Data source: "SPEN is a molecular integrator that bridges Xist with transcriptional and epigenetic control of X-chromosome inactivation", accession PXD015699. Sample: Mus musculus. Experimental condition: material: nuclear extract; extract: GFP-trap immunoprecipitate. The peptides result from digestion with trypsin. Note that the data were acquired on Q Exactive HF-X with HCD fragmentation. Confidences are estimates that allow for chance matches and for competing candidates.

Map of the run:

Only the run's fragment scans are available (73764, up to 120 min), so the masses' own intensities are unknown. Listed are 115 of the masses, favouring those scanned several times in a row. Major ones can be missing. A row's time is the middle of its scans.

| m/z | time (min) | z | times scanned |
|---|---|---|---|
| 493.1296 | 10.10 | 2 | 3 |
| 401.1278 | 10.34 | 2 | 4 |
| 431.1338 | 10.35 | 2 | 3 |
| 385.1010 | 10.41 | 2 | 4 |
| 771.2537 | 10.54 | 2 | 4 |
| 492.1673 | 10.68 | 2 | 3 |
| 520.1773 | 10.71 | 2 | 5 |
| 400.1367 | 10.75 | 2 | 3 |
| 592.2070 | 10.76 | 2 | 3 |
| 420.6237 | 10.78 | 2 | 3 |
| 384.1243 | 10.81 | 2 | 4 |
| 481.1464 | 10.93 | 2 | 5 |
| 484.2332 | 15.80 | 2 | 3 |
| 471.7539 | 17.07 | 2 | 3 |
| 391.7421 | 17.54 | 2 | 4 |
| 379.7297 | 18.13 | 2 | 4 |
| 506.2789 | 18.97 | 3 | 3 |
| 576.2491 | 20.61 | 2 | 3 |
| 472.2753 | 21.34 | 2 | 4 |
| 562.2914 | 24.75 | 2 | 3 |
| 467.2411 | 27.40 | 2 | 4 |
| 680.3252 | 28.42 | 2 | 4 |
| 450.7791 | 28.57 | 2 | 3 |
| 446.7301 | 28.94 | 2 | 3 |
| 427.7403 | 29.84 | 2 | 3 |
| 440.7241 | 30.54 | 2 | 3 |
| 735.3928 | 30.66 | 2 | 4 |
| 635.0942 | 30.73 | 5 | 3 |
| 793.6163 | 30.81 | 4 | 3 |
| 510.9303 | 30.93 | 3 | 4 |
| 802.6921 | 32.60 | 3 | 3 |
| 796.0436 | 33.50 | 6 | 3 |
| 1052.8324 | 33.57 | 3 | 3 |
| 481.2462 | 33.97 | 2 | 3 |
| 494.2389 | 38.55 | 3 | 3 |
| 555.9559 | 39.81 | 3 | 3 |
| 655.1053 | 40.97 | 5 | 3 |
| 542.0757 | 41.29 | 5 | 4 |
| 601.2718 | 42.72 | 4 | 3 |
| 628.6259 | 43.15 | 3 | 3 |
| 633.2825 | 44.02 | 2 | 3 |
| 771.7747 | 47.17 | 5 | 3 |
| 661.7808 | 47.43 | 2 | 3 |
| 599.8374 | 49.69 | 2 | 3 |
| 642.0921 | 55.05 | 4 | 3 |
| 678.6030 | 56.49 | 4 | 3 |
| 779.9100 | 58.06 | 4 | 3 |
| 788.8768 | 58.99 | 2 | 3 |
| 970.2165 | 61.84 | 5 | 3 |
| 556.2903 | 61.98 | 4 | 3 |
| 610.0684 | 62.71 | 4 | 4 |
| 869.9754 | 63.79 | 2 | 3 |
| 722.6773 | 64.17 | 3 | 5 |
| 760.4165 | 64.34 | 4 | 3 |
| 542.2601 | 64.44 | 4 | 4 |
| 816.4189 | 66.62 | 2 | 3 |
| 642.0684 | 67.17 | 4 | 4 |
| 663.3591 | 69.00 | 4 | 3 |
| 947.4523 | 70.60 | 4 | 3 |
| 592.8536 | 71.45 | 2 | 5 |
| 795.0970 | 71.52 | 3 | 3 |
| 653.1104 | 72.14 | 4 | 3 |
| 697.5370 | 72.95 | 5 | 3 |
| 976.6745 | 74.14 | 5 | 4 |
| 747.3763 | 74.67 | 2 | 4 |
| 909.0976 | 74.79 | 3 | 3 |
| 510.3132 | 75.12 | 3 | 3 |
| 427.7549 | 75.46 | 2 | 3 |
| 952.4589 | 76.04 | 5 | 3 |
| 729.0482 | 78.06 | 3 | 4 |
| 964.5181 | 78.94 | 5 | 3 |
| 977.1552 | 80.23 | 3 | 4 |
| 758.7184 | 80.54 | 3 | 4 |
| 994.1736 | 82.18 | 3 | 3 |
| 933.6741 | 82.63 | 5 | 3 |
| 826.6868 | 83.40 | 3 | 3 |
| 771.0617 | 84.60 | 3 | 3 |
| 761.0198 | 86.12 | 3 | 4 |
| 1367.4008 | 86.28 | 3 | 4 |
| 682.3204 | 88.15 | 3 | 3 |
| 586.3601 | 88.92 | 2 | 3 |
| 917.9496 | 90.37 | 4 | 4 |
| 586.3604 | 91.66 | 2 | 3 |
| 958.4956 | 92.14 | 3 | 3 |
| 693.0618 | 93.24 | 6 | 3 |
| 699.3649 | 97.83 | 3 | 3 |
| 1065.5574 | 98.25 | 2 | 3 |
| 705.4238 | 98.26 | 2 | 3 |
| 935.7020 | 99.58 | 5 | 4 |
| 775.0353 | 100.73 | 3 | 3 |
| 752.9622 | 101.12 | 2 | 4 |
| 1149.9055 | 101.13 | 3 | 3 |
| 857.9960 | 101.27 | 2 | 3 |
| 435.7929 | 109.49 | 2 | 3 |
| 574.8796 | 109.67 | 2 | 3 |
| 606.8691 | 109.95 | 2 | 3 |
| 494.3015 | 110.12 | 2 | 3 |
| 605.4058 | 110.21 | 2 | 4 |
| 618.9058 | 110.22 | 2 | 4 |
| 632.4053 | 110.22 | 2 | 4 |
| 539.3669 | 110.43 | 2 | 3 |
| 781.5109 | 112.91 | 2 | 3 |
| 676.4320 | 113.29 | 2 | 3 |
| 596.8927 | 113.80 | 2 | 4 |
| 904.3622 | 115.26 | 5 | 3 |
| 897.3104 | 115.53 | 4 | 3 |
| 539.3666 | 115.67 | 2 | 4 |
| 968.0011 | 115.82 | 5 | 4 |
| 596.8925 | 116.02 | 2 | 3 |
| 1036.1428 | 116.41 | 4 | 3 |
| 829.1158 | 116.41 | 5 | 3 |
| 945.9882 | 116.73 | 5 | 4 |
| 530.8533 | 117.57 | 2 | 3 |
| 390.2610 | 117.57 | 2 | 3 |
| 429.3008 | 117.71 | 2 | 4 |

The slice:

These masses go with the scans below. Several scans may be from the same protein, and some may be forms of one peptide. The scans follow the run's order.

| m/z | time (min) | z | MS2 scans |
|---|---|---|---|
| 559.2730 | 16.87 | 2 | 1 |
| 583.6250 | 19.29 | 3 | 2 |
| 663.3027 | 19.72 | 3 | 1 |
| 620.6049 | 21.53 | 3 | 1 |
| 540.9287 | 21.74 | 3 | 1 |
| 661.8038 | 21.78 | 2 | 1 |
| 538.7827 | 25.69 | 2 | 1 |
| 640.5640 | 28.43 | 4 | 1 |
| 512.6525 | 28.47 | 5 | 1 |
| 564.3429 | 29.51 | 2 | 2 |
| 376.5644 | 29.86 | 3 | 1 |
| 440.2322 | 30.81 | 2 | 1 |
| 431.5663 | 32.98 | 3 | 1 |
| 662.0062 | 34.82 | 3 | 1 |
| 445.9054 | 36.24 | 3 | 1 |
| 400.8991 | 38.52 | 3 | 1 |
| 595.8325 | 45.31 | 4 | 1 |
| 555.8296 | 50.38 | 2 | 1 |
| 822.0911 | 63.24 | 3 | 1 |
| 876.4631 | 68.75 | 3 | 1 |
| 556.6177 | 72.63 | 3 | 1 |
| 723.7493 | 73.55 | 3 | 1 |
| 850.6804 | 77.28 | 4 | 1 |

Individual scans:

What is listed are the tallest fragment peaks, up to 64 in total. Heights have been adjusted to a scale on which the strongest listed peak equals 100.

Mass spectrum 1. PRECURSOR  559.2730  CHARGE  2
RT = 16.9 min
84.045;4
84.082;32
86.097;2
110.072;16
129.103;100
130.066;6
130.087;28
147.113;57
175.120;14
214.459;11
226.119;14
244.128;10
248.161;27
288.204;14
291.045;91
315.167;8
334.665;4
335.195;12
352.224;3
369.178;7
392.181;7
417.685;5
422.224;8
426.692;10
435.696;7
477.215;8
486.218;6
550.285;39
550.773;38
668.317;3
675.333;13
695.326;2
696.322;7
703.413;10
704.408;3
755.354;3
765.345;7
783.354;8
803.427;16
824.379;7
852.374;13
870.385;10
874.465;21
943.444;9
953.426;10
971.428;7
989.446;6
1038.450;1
Explained peaks:
84.045 immonium E-H2O
84.082 immonium K-NH3
110.072 immonium H
129.103 y_1-H2O
130.087 y_1-NH3
147.113 y_1
248.161 y_2
335.195 y_3
392.181 b_6++
422.224 y_4
426.692 b_7-H2O++
435.696 b_7++
477.215 b_8-H2O++
486.218 b_8++
695.326 y_6
696.322 b_5
755.354 a_6
765.345 b_6-H2O
783.354 b_6
824.379 y_7
852.374 b_7-H2O
870.385 b_7
943.444 a_8
953.426 b_8-H2O
971.428 b_8
First choice: HRESWSSTK
Probability correct: 99%

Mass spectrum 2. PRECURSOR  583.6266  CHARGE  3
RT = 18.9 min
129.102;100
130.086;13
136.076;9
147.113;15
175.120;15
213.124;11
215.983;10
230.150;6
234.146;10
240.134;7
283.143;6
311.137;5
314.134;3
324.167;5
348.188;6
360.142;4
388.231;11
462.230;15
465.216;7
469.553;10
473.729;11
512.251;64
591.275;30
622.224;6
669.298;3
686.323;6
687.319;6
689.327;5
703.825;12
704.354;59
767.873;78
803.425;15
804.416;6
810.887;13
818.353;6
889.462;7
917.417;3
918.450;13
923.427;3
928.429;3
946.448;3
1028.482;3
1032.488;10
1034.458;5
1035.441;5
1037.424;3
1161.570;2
Explained peaks:
129.102 y_1-H2O
130.086 y_1-NH3
147.113 y_1
213.124 b_2-NH3
230.150 b_2
234.146 y_2
348.188 y_3
360.142 internal TEE
462.230 y_4
465.216 b_8-NH3++
473.729 b_8++
591.275 y_5
687.319 y_6-NH3
704.354 y_6
803.425 y_7
810.887 y_14++
918.450 y_8
928.429 b_8-H2O
946.448 b_8
1028.482 b_9-NH3
1032.488 y_9
First choice: KTTEEKNDVLENNSK
Probability correct: 99%

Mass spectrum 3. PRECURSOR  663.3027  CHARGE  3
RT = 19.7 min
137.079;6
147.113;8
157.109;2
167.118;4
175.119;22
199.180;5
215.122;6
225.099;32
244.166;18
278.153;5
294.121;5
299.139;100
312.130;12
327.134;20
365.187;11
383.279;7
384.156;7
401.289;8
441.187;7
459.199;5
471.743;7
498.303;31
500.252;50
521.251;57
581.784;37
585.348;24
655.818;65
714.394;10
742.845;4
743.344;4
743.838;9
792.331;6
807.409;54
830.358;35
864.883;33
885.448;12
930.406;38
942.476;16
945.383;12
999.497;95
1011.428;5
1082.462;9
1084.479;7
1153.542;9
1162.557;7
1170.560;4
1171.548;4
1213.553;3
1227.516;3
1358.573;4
Explained peaks:
147.113 y_1
278.153 y_2
365.187 y_3
742.845 y_13++
743.344 y_13++ M+1
743.838 b_13++
864.883 y_15++
930.406 y_16++
1213.553 y_11
First choice: KMDEDRPQETAGQHSMK
Probability correct: 90%

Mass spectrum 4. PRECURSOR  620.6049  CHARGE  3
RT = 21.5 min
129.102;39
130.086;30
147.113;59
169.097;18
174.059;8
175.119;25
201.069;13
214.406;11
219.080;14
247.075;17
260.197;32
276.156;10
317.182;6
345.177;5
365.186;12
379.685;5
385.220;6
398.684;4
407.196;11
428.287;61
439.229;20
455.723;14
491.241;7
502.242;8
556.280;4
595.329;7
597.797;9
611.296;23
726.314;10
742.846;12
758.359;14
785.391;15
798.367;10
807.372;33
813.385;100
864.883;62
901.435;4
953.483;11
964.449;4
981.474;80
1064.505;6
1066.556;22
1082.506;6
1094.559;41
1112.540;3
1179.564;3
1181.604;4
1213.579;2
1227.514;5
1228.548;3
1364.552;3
Relative to scan 3, the neutral mass is about 128.09 Da lighter. The peaks in common include scan 3's y_1, y_3, y_13++ and y_15++.
Explained peaks:
129.102 y_1-H2O
130.086 y_1-NH3
147.113 y_1
219.080 a_2
247.075 b_2
365.186 y_3
379.685 y_7++
502.242 y_4
742.846 y_13++
758.359 y_7
798.367 y_14-H2O++
807.372 y_14++
864.883 y_15++
First choice: MDEDRPQETAGQHSMK
Probability correct: 99%
Looks chimeric with: RVENGQEPAIK [z=2] - y_2 260.197, b_3 385.220, y_4 428.287, b_5 556.280, b_7 813.385, b_9 981.474, b_10 1094.559

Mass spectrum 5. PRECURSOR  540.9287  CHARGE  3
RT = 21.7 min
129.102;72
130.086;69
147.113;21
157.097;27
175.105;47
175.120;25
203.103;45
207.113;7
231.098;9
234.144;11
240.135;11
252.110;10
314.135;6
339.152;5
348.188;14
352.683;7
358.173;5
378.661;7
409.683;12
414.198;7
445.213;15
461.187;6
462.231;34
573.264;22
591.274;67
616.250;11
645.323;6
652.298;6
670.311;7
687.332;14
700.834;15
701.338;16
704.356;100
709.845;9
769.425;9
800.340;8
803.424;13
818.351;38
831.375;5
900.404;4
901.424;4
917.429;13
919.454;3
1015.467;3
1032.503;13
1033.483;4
Against scan 2, this peptide measures about 128.09 Da lighter. Recurring here: that scan's y_1, y_2, y_3, y_4, y_5, y_6, y_7 and y_9. Moved by the same mass, divided by the ion's charge: that scan's b_8 to 818.351 (b_7 here), b_8++ to 409.683 (b_7++ here).
Explained peaks:
129.102 y_1-H2O
130.086 y_1-NH3
147.113 y_1
175.105 a_2
203.103 b_2
231.098 internal TE
234.144 y_2
314.135 b_3-H2O
348.188 y_3
352.683 y_6++
358.173 internal KND
409.683 b_7++
461.187 b_4
462.231 y_4
573.264 y_5-H2O
591.274 y_5
645.323 y_11++
687.332 y_6-NH3
700.834 y_12-H2O++
701.338 y_12-NH3++
704.356 y_6
709.845 y_12++
800.340 b_7-H2O
803.424 y_7
818.351 b_7
900.404 b_8-NH3
901.424 y_8-NH3
917.429 b_8
1015.467 y_9-NH3
1032.503 y_9
First choice: TTEEKNDVLENNSK
Probability correct: 99%

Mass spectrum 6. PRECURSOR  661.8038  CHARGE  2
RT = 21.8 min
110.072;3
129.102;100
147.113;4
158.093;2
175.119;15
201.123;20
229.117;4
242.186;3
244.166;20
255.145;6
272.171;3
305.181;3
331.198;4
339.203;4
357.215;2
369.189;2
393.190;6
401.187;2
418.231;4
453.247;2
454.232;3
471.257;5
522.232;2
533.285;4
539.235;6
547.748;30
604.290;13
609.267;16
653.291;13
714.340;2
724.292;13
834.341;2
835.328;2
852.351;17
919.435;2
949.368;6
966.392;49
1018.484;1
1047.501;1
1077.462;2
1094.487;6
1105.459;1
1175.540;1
Explained peaks:
158.093 y_1-NH3
175.119 y_1
201.123 a_2
229.117 b_2
242.186 internal LK
339.203 b_3-H2O
357.215 b_3
393.190 y_3
401.187 b_7++
453.247 b_4-H2O
454.232 b_4-NH3
471.257 b_4
522.232 y_4
539.235 y_9-NH3++
547.748 y_9++
604.290 y_10++
609.267 y_5
653.291 p-NH3++
714.340 b_6
724.292 y_6
834.341 y_7-H2O
835.328 y_7-NH3
852.351 y_7
949.368 y_8-NH3
966.392 y_8
1077.462 y_9-NH3
1094.487 y_9
First choice: DLKNQDSESMR
Probability correct: 99%

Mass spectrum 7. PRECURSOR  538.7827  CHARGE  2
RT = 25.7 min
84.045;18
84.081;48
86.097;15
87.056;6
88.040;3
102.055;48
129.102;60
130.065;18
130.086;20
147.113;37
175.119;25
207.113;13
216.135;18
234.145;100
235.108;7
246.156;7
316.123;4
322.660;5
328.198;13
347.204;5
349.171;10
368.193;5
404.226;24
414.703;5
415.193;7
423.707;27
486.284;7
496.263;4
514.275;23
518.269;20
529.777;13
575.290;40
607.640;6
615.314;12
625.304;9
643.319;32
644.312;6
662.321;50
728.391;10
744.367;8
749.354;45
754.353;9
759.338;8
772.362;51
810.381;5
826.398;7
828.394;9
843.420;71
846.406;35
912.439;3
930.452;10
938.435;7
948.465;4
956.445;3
Explained peaks:
84.045 immonium E-H2O
84.081 immonium K-NH3
86.097 immonium L/I
88.040 immonium D
102.055 immonium E
129.102 y_1-H2O
130.086 y_1-NH3
147.113 y_1
216.135 y_2-H2O
234.145 y_2
349.171 y_3
415.193 b_3
529.777 p-H2O++
615.314 b_5
728.391 b_6
826.398 b_7-NH3
843.420 b_7
912.439 b_8-H2O
930.452 b_8
First choice: REEISLDSK
Probability correct: 98%

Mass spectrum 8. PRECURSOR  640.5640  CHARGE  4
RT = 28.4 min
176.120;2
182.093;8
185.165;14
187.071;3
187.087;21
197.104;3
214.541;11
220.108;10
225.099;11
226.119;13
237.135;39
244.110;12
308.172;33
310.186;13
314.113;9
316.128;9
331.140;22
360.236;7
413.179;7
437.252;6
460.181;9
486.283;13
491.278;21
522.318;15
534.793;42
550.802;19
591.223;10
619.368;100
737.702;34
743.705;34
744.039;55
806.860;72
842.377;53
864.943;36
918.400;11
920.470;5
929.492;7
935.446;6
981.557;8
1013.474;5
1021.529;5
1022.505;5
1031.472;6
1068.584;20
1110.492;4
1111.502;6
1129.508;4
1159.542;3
Explained peaks:
310.186 y_5++
331.140 b_3
460.181 b_4
486.283 y_8++
522.318 y_4
550.802 y_9++
619.368 y_5
743.705 y_19+++
744.039 y_19+++ M+1
864.943 y_15++
918.400 b_8
920.470 y_16-NH3++
1013.474 b_9-H2O
1031.472 b_9
1159.542 b_10
First choice: SGWEENKSLQQGDEHSKPPHLR
Probability correct: 90%

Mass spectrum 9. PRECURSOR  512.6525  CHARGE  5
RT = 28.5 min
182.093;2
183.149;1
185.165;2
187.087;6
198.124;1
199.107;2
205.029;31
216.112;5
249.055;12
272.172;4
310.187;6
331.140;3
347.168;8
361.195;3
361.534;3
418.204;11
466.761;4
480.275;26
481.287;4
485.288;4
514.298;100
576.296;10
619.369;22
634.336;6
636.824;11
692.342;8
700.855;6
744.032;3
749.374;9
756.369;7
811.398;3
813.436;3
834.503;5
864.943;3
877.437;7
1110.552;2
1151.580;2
Same neutral mass as scan 8, in a different charge state and at about the same time. Recurring here: that scan's b_3, y_5, y_5++ and y_15++.
Explained peaks:
310.187 y_5++
331.140 b_3
619.369 y_5
636.824 y_11++
692.342 y_12-NH3++
700.855 y_12++
756.369 y_13-NH3++
864.943 y_15++
First choice: SGWEENKSLQQGDEHSKPPHLR
Probability correct: 90%

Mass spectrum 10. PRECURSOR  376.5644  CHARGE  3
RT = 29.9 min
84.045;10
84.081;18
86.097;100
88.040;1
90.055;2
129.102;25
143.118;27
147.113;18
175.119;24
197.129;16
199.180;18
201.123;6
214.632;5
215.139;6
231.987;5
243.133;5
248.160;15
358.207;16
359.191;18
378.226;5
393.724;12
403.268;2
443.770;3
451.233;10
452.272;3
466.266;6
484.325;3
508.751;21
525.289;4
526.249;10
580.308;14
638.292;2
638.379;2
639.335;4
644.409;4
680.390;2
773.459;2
Explained peaks:
84.045 immonium E-H2O
84.081 immonium K-NH3
86.097 immonium L/I
129.102 y_1-H2O
147.113 y_1
378.226 y_6-H2O++
403.268 y_3
443.770 y_7++
466.266 b_4-H2O
644.409 y_5
773.459 y_6
First choice: QLLELQQKK
Probability correct: 99%

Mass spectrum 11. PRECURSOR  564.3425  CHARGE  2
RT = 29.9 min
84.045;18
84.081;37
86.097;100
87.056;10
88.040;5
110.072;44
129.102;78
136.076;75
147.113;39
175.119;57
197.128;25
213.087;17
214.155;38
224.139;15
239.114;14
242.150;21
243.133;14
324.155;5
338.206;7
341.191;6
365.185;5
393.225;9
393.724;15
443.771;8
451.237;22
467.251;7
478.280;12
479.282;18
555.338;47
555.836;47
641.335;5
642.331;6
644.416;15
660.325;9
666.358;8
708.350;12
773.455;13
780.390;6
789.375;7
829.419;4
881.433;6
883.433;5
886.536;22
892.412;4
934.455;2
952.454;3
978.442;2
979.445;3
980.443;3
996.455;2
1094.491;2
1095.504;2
Same neutral mass as scan 10, at another charge and at about the same time. Shared peaks include that scan's y_1, y_5, y_6 and y_7++.
Explained peaks:
84.045 immonium E-H2O
84.081 immonium K-NH3
86.097 immonium L/I
129.102 y_1-H2O
147.113 y_1
214.155 a_2
224.139 b_2-H2O
242.150 b_2
338.206 b_3-NH3
443.771 y_7++
467.251 b_4-NH3
555.338 p-H2O++
555.836 p-H2O++ M+1
644.416 y_5
773.455 y_6
886.536 y_7
First choice: QLLELQQKK
Probability correct: 95%

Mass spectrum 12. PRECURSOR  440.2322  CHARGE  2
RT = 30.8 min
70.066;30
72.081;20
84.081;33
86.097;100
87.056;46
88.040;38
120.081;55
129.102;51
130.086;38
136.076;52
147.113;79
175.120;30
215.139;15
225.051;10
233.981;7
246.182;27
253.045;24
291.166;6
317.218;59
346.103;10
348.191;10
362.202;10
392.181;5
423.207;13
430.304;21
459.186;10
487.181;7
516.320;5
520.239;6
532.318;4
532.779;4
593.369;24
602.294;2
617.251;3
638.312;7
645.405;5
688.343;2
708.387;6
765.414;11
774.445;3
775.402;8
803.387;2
Explained peaks:
72.081 immonium V
84.081 immonium K-NH3
86.097 immonium L/I
87.056 a_1
88.040 immonium D
129.102 y_1-H2O
130.086 y_1-NH3
136.076 immonium Y
147.113 y_1
246.182 y_2
317.218 y_3
348.191 internal YIA
392.181 internal DYI
430.304 y_4
593.369 y_5
617.251 b_6-NH3
708.387 y_6
765.414 y_7
First choice: NGDYIAVK
Probability correct: 99%

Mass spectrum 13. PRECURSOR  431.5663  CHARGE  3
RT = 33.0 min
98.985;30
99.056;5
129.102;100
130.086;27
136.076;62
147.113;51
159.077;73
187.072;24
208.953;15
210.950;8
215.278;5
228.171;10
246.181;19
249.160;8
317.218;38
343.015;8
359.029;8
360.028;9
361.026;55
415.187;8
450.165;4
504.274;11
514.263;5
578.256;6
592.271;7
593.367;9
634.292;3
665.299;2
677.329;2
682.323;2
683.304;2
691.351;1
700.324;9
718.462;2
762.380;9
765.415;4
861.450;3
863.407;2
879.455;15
Relative to scan 12, the neutral mass is about 413.23 Da heavier. The peaks in common include that scan's y_1, y_2, y_3, y_5 and y_7.
Explained peaks:
129.102 y_1-H2O
130.086 y_1-NH3
136.076 immonium Y
147.113 y_1
159.077 a_2
187.072 b_2
228.171 y_2-H2O
246.181 y_2
317.218 y_3
450.165 internal NGDY
504.274 y_9++
593.367 y_5
683.304 b_7-NH3
700.324 b_7
765.415 y_7
861.450 y_8-H2O
879.455 y_8
First choice: DAVKNGDYIAVK
Probability correct: 99%

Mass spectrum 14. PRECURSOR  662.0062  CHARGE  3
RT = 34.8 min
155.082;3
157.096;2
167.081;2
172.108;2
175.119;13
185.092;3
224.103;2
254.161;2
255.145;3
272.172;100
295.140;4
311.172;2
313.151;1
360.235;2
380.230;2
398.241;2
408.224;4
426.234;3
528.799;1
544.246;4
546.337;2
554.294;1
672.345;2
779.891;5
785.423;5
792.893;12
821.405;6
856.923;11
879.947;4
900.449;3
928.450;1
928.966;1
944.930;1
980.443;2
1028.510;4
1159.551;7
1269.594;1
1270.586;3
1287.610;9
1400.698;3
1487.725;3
Explained peaks:
155.082 internal GP
157.096 internal PS-CO
167.081 internal PS-H2O
175.119 y_1
185.092 internal PS
254.161 y_2-H2O
255.145 y_2-NH3
272.172 y_2
295.140 b_4-H2O
313.151 b_4
398.241 a_5
408.224 b_5-H2O
426.234 b_5
528.799 y_9++
554.294 b_6
779.891 y_13++
856.923 b_16++
879.947 y_15++
First choice: AGPSLQMQDLKGTNRDPR
Probability correct: 90%

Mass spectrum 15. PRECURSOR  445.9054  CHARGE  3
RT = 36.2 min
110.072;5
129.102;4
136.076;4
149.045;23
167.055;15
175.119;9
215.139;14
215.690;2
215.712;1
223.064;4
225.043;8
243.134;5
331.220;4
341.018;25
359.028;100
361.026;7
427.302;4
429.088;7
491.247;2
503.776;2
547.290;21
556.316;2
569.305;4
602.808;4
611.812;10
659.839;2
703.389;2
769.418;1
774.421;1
Explained peaks:
175.119 y_1
215.139 a_2
243.134 b_2
331.220 y_2
503.776 y_8++
547.290 y_9++
556.316 y_4-NH3
602.808 y_10-H2O++
611.812 y_10++
703.389 y_5-NH3
774.421 y_6-NH3
First choice: LESTNAFLERR
Probability correct: 99%

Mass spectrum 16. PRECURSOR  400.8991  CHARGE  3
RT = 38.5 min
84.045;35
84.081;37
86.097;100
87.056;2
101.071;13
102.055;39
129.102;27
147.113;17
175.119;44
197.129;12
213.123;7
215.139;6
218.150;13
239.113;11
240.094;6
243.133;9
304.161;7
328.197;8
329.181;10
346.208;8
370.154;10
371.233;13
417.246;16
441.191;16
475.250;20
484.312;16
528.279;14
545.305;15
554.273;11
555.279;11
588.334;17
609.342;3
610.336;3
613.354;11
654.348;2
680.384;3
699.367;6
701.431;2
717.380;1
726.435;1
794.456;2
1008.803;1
Explained peaks:
84.045 immonium E-H2O
84.081 immonium K-NH3
86.097 immonium L/I
101.071 immonium Q
102.055 immonium E
129.102 y_1-H2O
147.113 y_1
215.139 internal LE-CO
218.150 y_2
243.133 internal LE
328.197 y_3-H2O
329.181 y_3-NH3
346.208 y_3
371.233 b_3
475.250 y_4
484.312 b_4
528.279 y_9-NH3++
588.334 y_5
613.354 b_5
699.367 y_6-H2O
717.380 y_6
726.435 b_6
First choice: KLELELEQAK
Probability correct: 99%
Looks chimeric with: THMALVQLER [z=3] - y_1 175.119, b_2 239.113, y_2 304.161, b_3 370.154, y_3 417.246, b_4 441.191, y_4 545.305, b_5 554.273

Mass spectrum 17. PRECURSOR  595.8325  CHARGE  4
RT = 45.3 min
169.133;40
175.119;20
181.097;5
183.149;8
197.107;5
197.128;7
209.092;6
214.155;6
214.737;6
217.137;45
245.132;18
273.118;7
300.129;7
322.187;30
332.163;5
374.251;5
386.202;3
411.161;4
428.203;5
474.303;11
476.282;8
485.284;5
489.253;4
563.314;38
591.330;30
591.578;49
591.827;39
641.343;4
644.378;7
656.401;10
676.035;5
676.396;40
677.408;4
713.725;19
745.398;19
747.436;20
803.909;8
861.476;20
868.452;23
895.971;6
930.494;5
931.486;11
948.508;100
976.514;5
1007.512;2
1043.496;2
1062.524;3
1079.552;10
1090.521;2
Explained peaks: nothing assigned
First choice: none found
Part of the spectrum fits: LMSNALSTVTR [z=2] - y_1 175.119, b_2 245.132, b_3 332.163, y_4 476.282, y_5 563.314, y_6 676.396, y_7 747.436, y_8 861.476, y_9 948.508, y_10 1079.552

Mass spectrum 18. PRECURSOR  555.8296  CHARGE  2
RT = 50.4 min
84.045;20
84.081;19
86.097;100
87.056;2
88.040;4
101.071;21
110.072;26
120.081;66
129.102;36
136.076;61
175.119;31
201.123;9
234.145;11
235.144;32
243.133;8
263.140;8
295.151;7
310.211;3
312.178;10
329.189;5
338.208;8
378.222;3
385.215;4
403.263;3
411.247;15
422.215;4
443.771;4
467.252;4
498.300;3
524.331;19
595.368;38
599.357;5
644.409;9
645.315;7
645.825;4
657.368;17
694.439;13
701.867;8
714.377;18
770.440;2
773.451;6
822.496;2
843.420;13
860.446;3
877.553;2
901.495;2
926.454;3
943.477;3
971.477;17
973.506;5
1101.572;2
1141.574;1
Compared with scan 11, this peptide measures about 17.03 Da lighter. Recurring here: scan 11's y_5, y_6 and y_7++.
Explained peaks:
84.045 a_1
84.081 immonium K-NH3
86.097 immonium L/I
101.071 immonium Q
129.102 y_1-H2O
310.211 a_3
338.208 b_3
378.222 y_6-H2O++
403.263 y_3
443.771 y_7++
467.252 b_4
644.409 y_5
773.451 y_6
First choice: (pyro)-QLLELQQKK
Probability correct: 95%
Looks chimeric with: DLRLTDEQVALVHR [z=3] - y_1 175.119, y_2 312.178, y_3 411.247, b_4 498.300, y_4 524.331, y_5 595.368, y_6 694.439, b_6 714.377, y_7 822.496, b_7 843.420, b_8 971.477

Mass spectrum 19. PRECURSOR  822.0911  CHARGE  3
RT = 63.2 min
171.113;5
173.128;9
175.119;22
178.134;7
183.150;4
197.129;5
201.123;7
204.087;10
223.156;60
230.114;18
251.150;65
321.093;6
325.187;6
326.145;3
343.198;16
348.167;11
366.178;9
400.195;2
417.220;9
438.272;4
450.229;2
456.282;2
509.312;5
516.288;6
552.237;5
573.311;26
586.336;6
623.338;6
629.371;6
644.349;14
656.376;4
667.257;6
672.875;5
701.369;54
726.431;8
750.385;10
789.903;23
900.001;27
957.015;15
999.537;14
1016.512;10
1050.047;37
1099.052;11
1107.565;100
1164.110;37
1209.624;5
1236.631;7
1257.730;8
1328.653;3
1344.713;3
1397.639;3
Explained peaks:
175.119 y_1
223.156 a_2
251.150 b_2
325.187 internal IPN
326.145 internal PNN
348.167 b_3-H2O
366.178 b_3
552.237 b_5
629.371 y_5
656.376 y_11++
667.257 b_6
726.431 y_6
957.015 y_16++
1050.047 y_18++
1099.052 y_19-NH3++
1107.565 y_19++
1164.110 y_20++
First choice: HLDGEDEPFITTNRIPNNLLR
Probability correct: 90%

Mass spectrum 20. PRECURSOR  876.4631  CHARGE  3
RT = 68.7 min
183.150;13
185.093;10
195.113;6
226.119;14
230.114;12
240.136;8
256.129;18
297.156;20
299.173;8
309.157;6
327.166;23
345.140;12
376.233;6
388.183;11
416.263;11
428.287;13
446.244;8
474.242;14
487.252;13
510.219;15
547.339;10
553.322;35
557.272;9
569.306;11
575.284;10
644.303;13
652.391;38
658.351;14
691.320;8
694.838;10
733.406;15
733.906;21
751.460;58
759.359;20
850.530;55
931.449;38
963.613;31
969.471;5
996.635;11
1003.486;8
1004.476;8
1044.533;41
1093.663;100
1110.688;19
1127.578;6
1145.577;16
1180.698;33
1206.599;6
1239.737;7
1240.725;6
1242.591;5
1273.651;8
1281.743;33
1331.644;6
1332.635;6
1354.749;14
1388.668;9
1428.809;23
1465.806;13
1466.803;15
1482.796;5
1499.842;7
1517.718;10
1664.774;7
Explained peaks:
230.114 internal TQ
345.140 internal TQD
376.233 y_6++
416.263 y_3
553.322 y_4
569.306 b_5-H2O
652.391 y_5
658.351 b_6
694.838 b_13++
751.460 y_6
759.359 b_14++
850.530 y_7
931.449 b_9
963.613 y_8
1044.533 b_10
1093.663 y_9-NH3
1110.688 y_9
1127.578 b_11-H2O
1145.577 b_11
1239.737 y_10
1273.651 b_12
1354.749 y_11
1388.668 b_13
1482.796 y_12
1517.718 b_14
1664.774 b_15
First choice: TSERLASGEITQDEFLVVVHQIR
Probability correct: 99%

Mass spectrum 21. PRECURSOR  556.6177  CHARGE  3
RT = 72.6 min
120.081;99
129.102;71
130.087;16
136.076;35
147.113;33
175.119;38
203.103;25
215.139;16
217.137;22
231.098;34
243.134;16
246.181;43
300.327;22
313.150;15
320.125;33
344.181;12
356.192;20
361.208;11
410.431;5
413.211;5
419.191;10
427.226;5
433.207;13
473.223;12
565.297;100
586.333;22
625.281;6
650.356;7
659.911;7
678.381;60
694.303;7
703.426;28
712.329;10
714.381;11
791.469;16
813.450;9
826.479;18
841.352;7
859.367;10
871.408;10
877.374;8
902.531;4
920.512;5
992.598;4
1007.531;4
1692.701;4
Explained peaks:
120.081 immonium F
129.102 y_1-H2O
130.087 y_1-NH3
147.113 y_1
203.103 a_2
215.139 internal EL-CO
231.098 b_2
243.134 internal EL
246.181 y_2
320.125 internal GFD
344.181 b_3
361.208 y_3
419.191 internal GFDV
433.207 internal IGFD
473.223 b_4
565.297 y_5
678.381 y_6
791.469 y_7
859.367 b_8-H2O
877.374 b_8
920.512 y_8
1007.531 y_9
First choice: TELESTSEIIGFDVK
Probability correct: 99%

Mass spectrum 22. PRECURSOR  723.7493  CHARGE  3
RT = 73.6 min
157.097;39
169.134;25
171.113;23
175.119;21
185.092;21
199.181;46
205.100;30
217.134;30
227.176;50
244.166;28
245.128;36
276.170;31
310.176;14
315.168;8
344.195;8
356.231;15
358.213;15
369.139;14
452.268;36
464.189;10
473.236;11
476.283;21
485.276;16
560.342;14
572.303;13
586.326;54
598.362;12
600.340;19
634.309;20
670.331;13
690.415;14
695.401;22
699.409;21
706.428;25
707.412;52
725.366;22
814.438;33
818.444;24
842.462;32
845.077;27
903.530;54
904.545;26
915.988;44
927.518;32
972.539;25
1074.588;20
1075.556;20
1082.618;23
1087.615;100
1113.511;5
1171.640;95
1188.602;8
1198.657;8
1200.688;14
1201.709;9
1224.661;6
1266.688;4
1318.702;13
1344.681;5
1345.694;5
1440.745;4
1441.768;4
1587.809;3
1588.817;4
Explained peaks:
171.113 b_2
315.168 internal ISN
344.195 internal PVF
356.231 internal LNK
452.268 y_8++
485.276 b_5
560.342 y_5
707.412 y_6
903.530 y_8
972.539 y_9-H2O
1082.618 b_10
1087.615 y_10
1200.688 y_11
1266.688 b_12
First choice: GISNLELNKLPSPVFAQTLK
Probability correct: 90%
Looks chimeric with: KFPFILEVYYK [z=2] - b_2 276.170, y_2 310.176, y_3 473.236, y_6 814.438, y_7 927.518, y_8 1074.588, y_9 1171.640, y_10 1318.702

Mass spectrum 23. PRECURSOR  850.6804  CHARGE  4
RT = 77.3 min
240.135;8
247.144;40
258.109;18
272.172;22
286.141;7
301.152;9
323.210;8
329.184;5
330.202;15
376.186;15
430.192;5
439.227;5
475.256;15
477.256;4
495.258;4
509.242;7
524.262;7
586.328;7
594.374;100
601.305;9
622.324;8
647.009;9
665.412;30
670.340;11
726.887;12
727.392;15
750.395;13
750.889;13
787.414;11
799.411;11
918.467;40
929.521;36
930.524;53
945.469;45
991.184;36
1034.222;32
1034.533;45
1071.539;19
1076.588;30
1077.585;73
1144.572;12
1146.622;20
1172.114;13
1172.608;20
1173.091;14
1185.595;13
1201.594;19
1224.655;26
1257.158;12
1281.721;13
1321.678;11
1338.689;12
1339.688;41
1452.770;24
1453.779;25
Explained peaks:
301.152 b_3
330.202 y_6++
430.192 b_4
647.009 y_17+++
787.414 y_14++
1172.114 y_20++
1172.608 y_20++ M+1
1257.158 y_22++
1321.678 y_23++
First choice: TAQETVQEGIFEKHLDDLISIEEDAGTRVR
Probability correct: 90%
Looks chimeric with: VFLDFFTYAPPKPR [z=2] - b_2 247.144, y_2 272.172, b_4 475.256, y_5 594.374, b_5 622.324, y_6 665.412, y_8 929.521, y_9 1076.588, b_10 1201.594, y_11 1338.689

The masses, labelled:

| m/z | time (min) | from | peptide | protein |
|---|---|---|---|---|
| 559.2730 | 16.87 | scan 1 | HRESWSSTK | Pcf11 |
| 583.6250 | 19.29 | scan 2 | KTTEEKNDVLENNSK | Mphosph8 |
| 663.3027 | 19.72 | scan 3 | KMDEDRPQETAGQHSMK | Pcf11 |
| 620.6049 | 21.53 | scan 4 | MDEDRPQETAGQHSMK | Pcf11 |
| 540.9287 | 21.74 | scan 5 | TTEEKNDVLENNSK | Mphosph8 |
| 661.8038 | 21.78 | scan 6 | DLKNQDSESMR | Pcf11 |
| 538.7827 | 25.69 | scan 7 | REEISLDSK | Mphosph8 |
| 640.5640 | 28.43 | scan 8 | SGWEENKSLQQGDEHSKPPHLR | Pcf11 |
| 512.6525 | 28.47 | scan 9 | SGWEENKSLQQGDEHSKPPHLR | Pcf11 |
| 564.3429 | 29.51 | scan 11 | QLLELQQKK | Pcf11 |
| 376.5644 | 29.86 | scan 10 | QLLELQQKK | Pcf11 |
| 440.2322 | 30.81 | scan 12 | NGDYIAVK | Mphosph8 |
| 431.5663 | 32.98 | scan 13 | DAVKNGDYIAVK | Mphosph8 |
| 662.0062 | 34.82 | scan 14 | AGPSLQMQDLKGTNRDPR | Pcf11 |
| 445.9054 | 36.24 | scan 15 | LESTNAFLERR | Mphosph8 |
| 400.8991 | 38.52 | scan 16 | KLELELEQAK | Pcf11 |
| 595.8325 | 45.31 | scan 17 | unassigned | - |
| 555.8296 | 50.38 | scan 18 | (pyro)-QLLELQQKK | Pcf11 |
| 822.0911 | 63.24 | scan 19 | HLDGEDEPFITTNRIPNNLLR | Mphosph8 |
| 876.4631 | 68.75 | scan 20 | TSERLASGEITQDEFLVVVHQIR | Pcf11 |
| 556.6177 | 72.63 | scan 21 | TELESTSEIIGFDVK | Mphosph8 |
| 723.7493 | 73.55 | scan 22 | GISNLELNKLPSPVFAQTLK | Mphosph8 |
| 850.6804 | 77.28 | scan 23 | TAQETVQEGIFEKHLDDLISIEEDAGTRVR | Mphosph8 |

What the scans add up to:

- Scans 1, 3, 4, 6, 8, 9, 10, 11, 14, 16, 18 and 20: 9 peptides of Pre-mRNA cleavage complex 2 protein Pcf11 (Pcf11, G3X9Z4). These scans cover residues 214-231, 281-298, 384-394, 561-577, 600-630 and 668-690 of its 1553 residues.
- Scans 2, 5, 7, 12, 13, 15, 19, 21, 22 and 23: 10 peptides of M-phase phosphoprotein 8 (Mphosph8, Q3TYA6). These scans cover residues 184-198, 299-328, 346-356, 368-387, 452-475 and 549-581 of its 858 residues.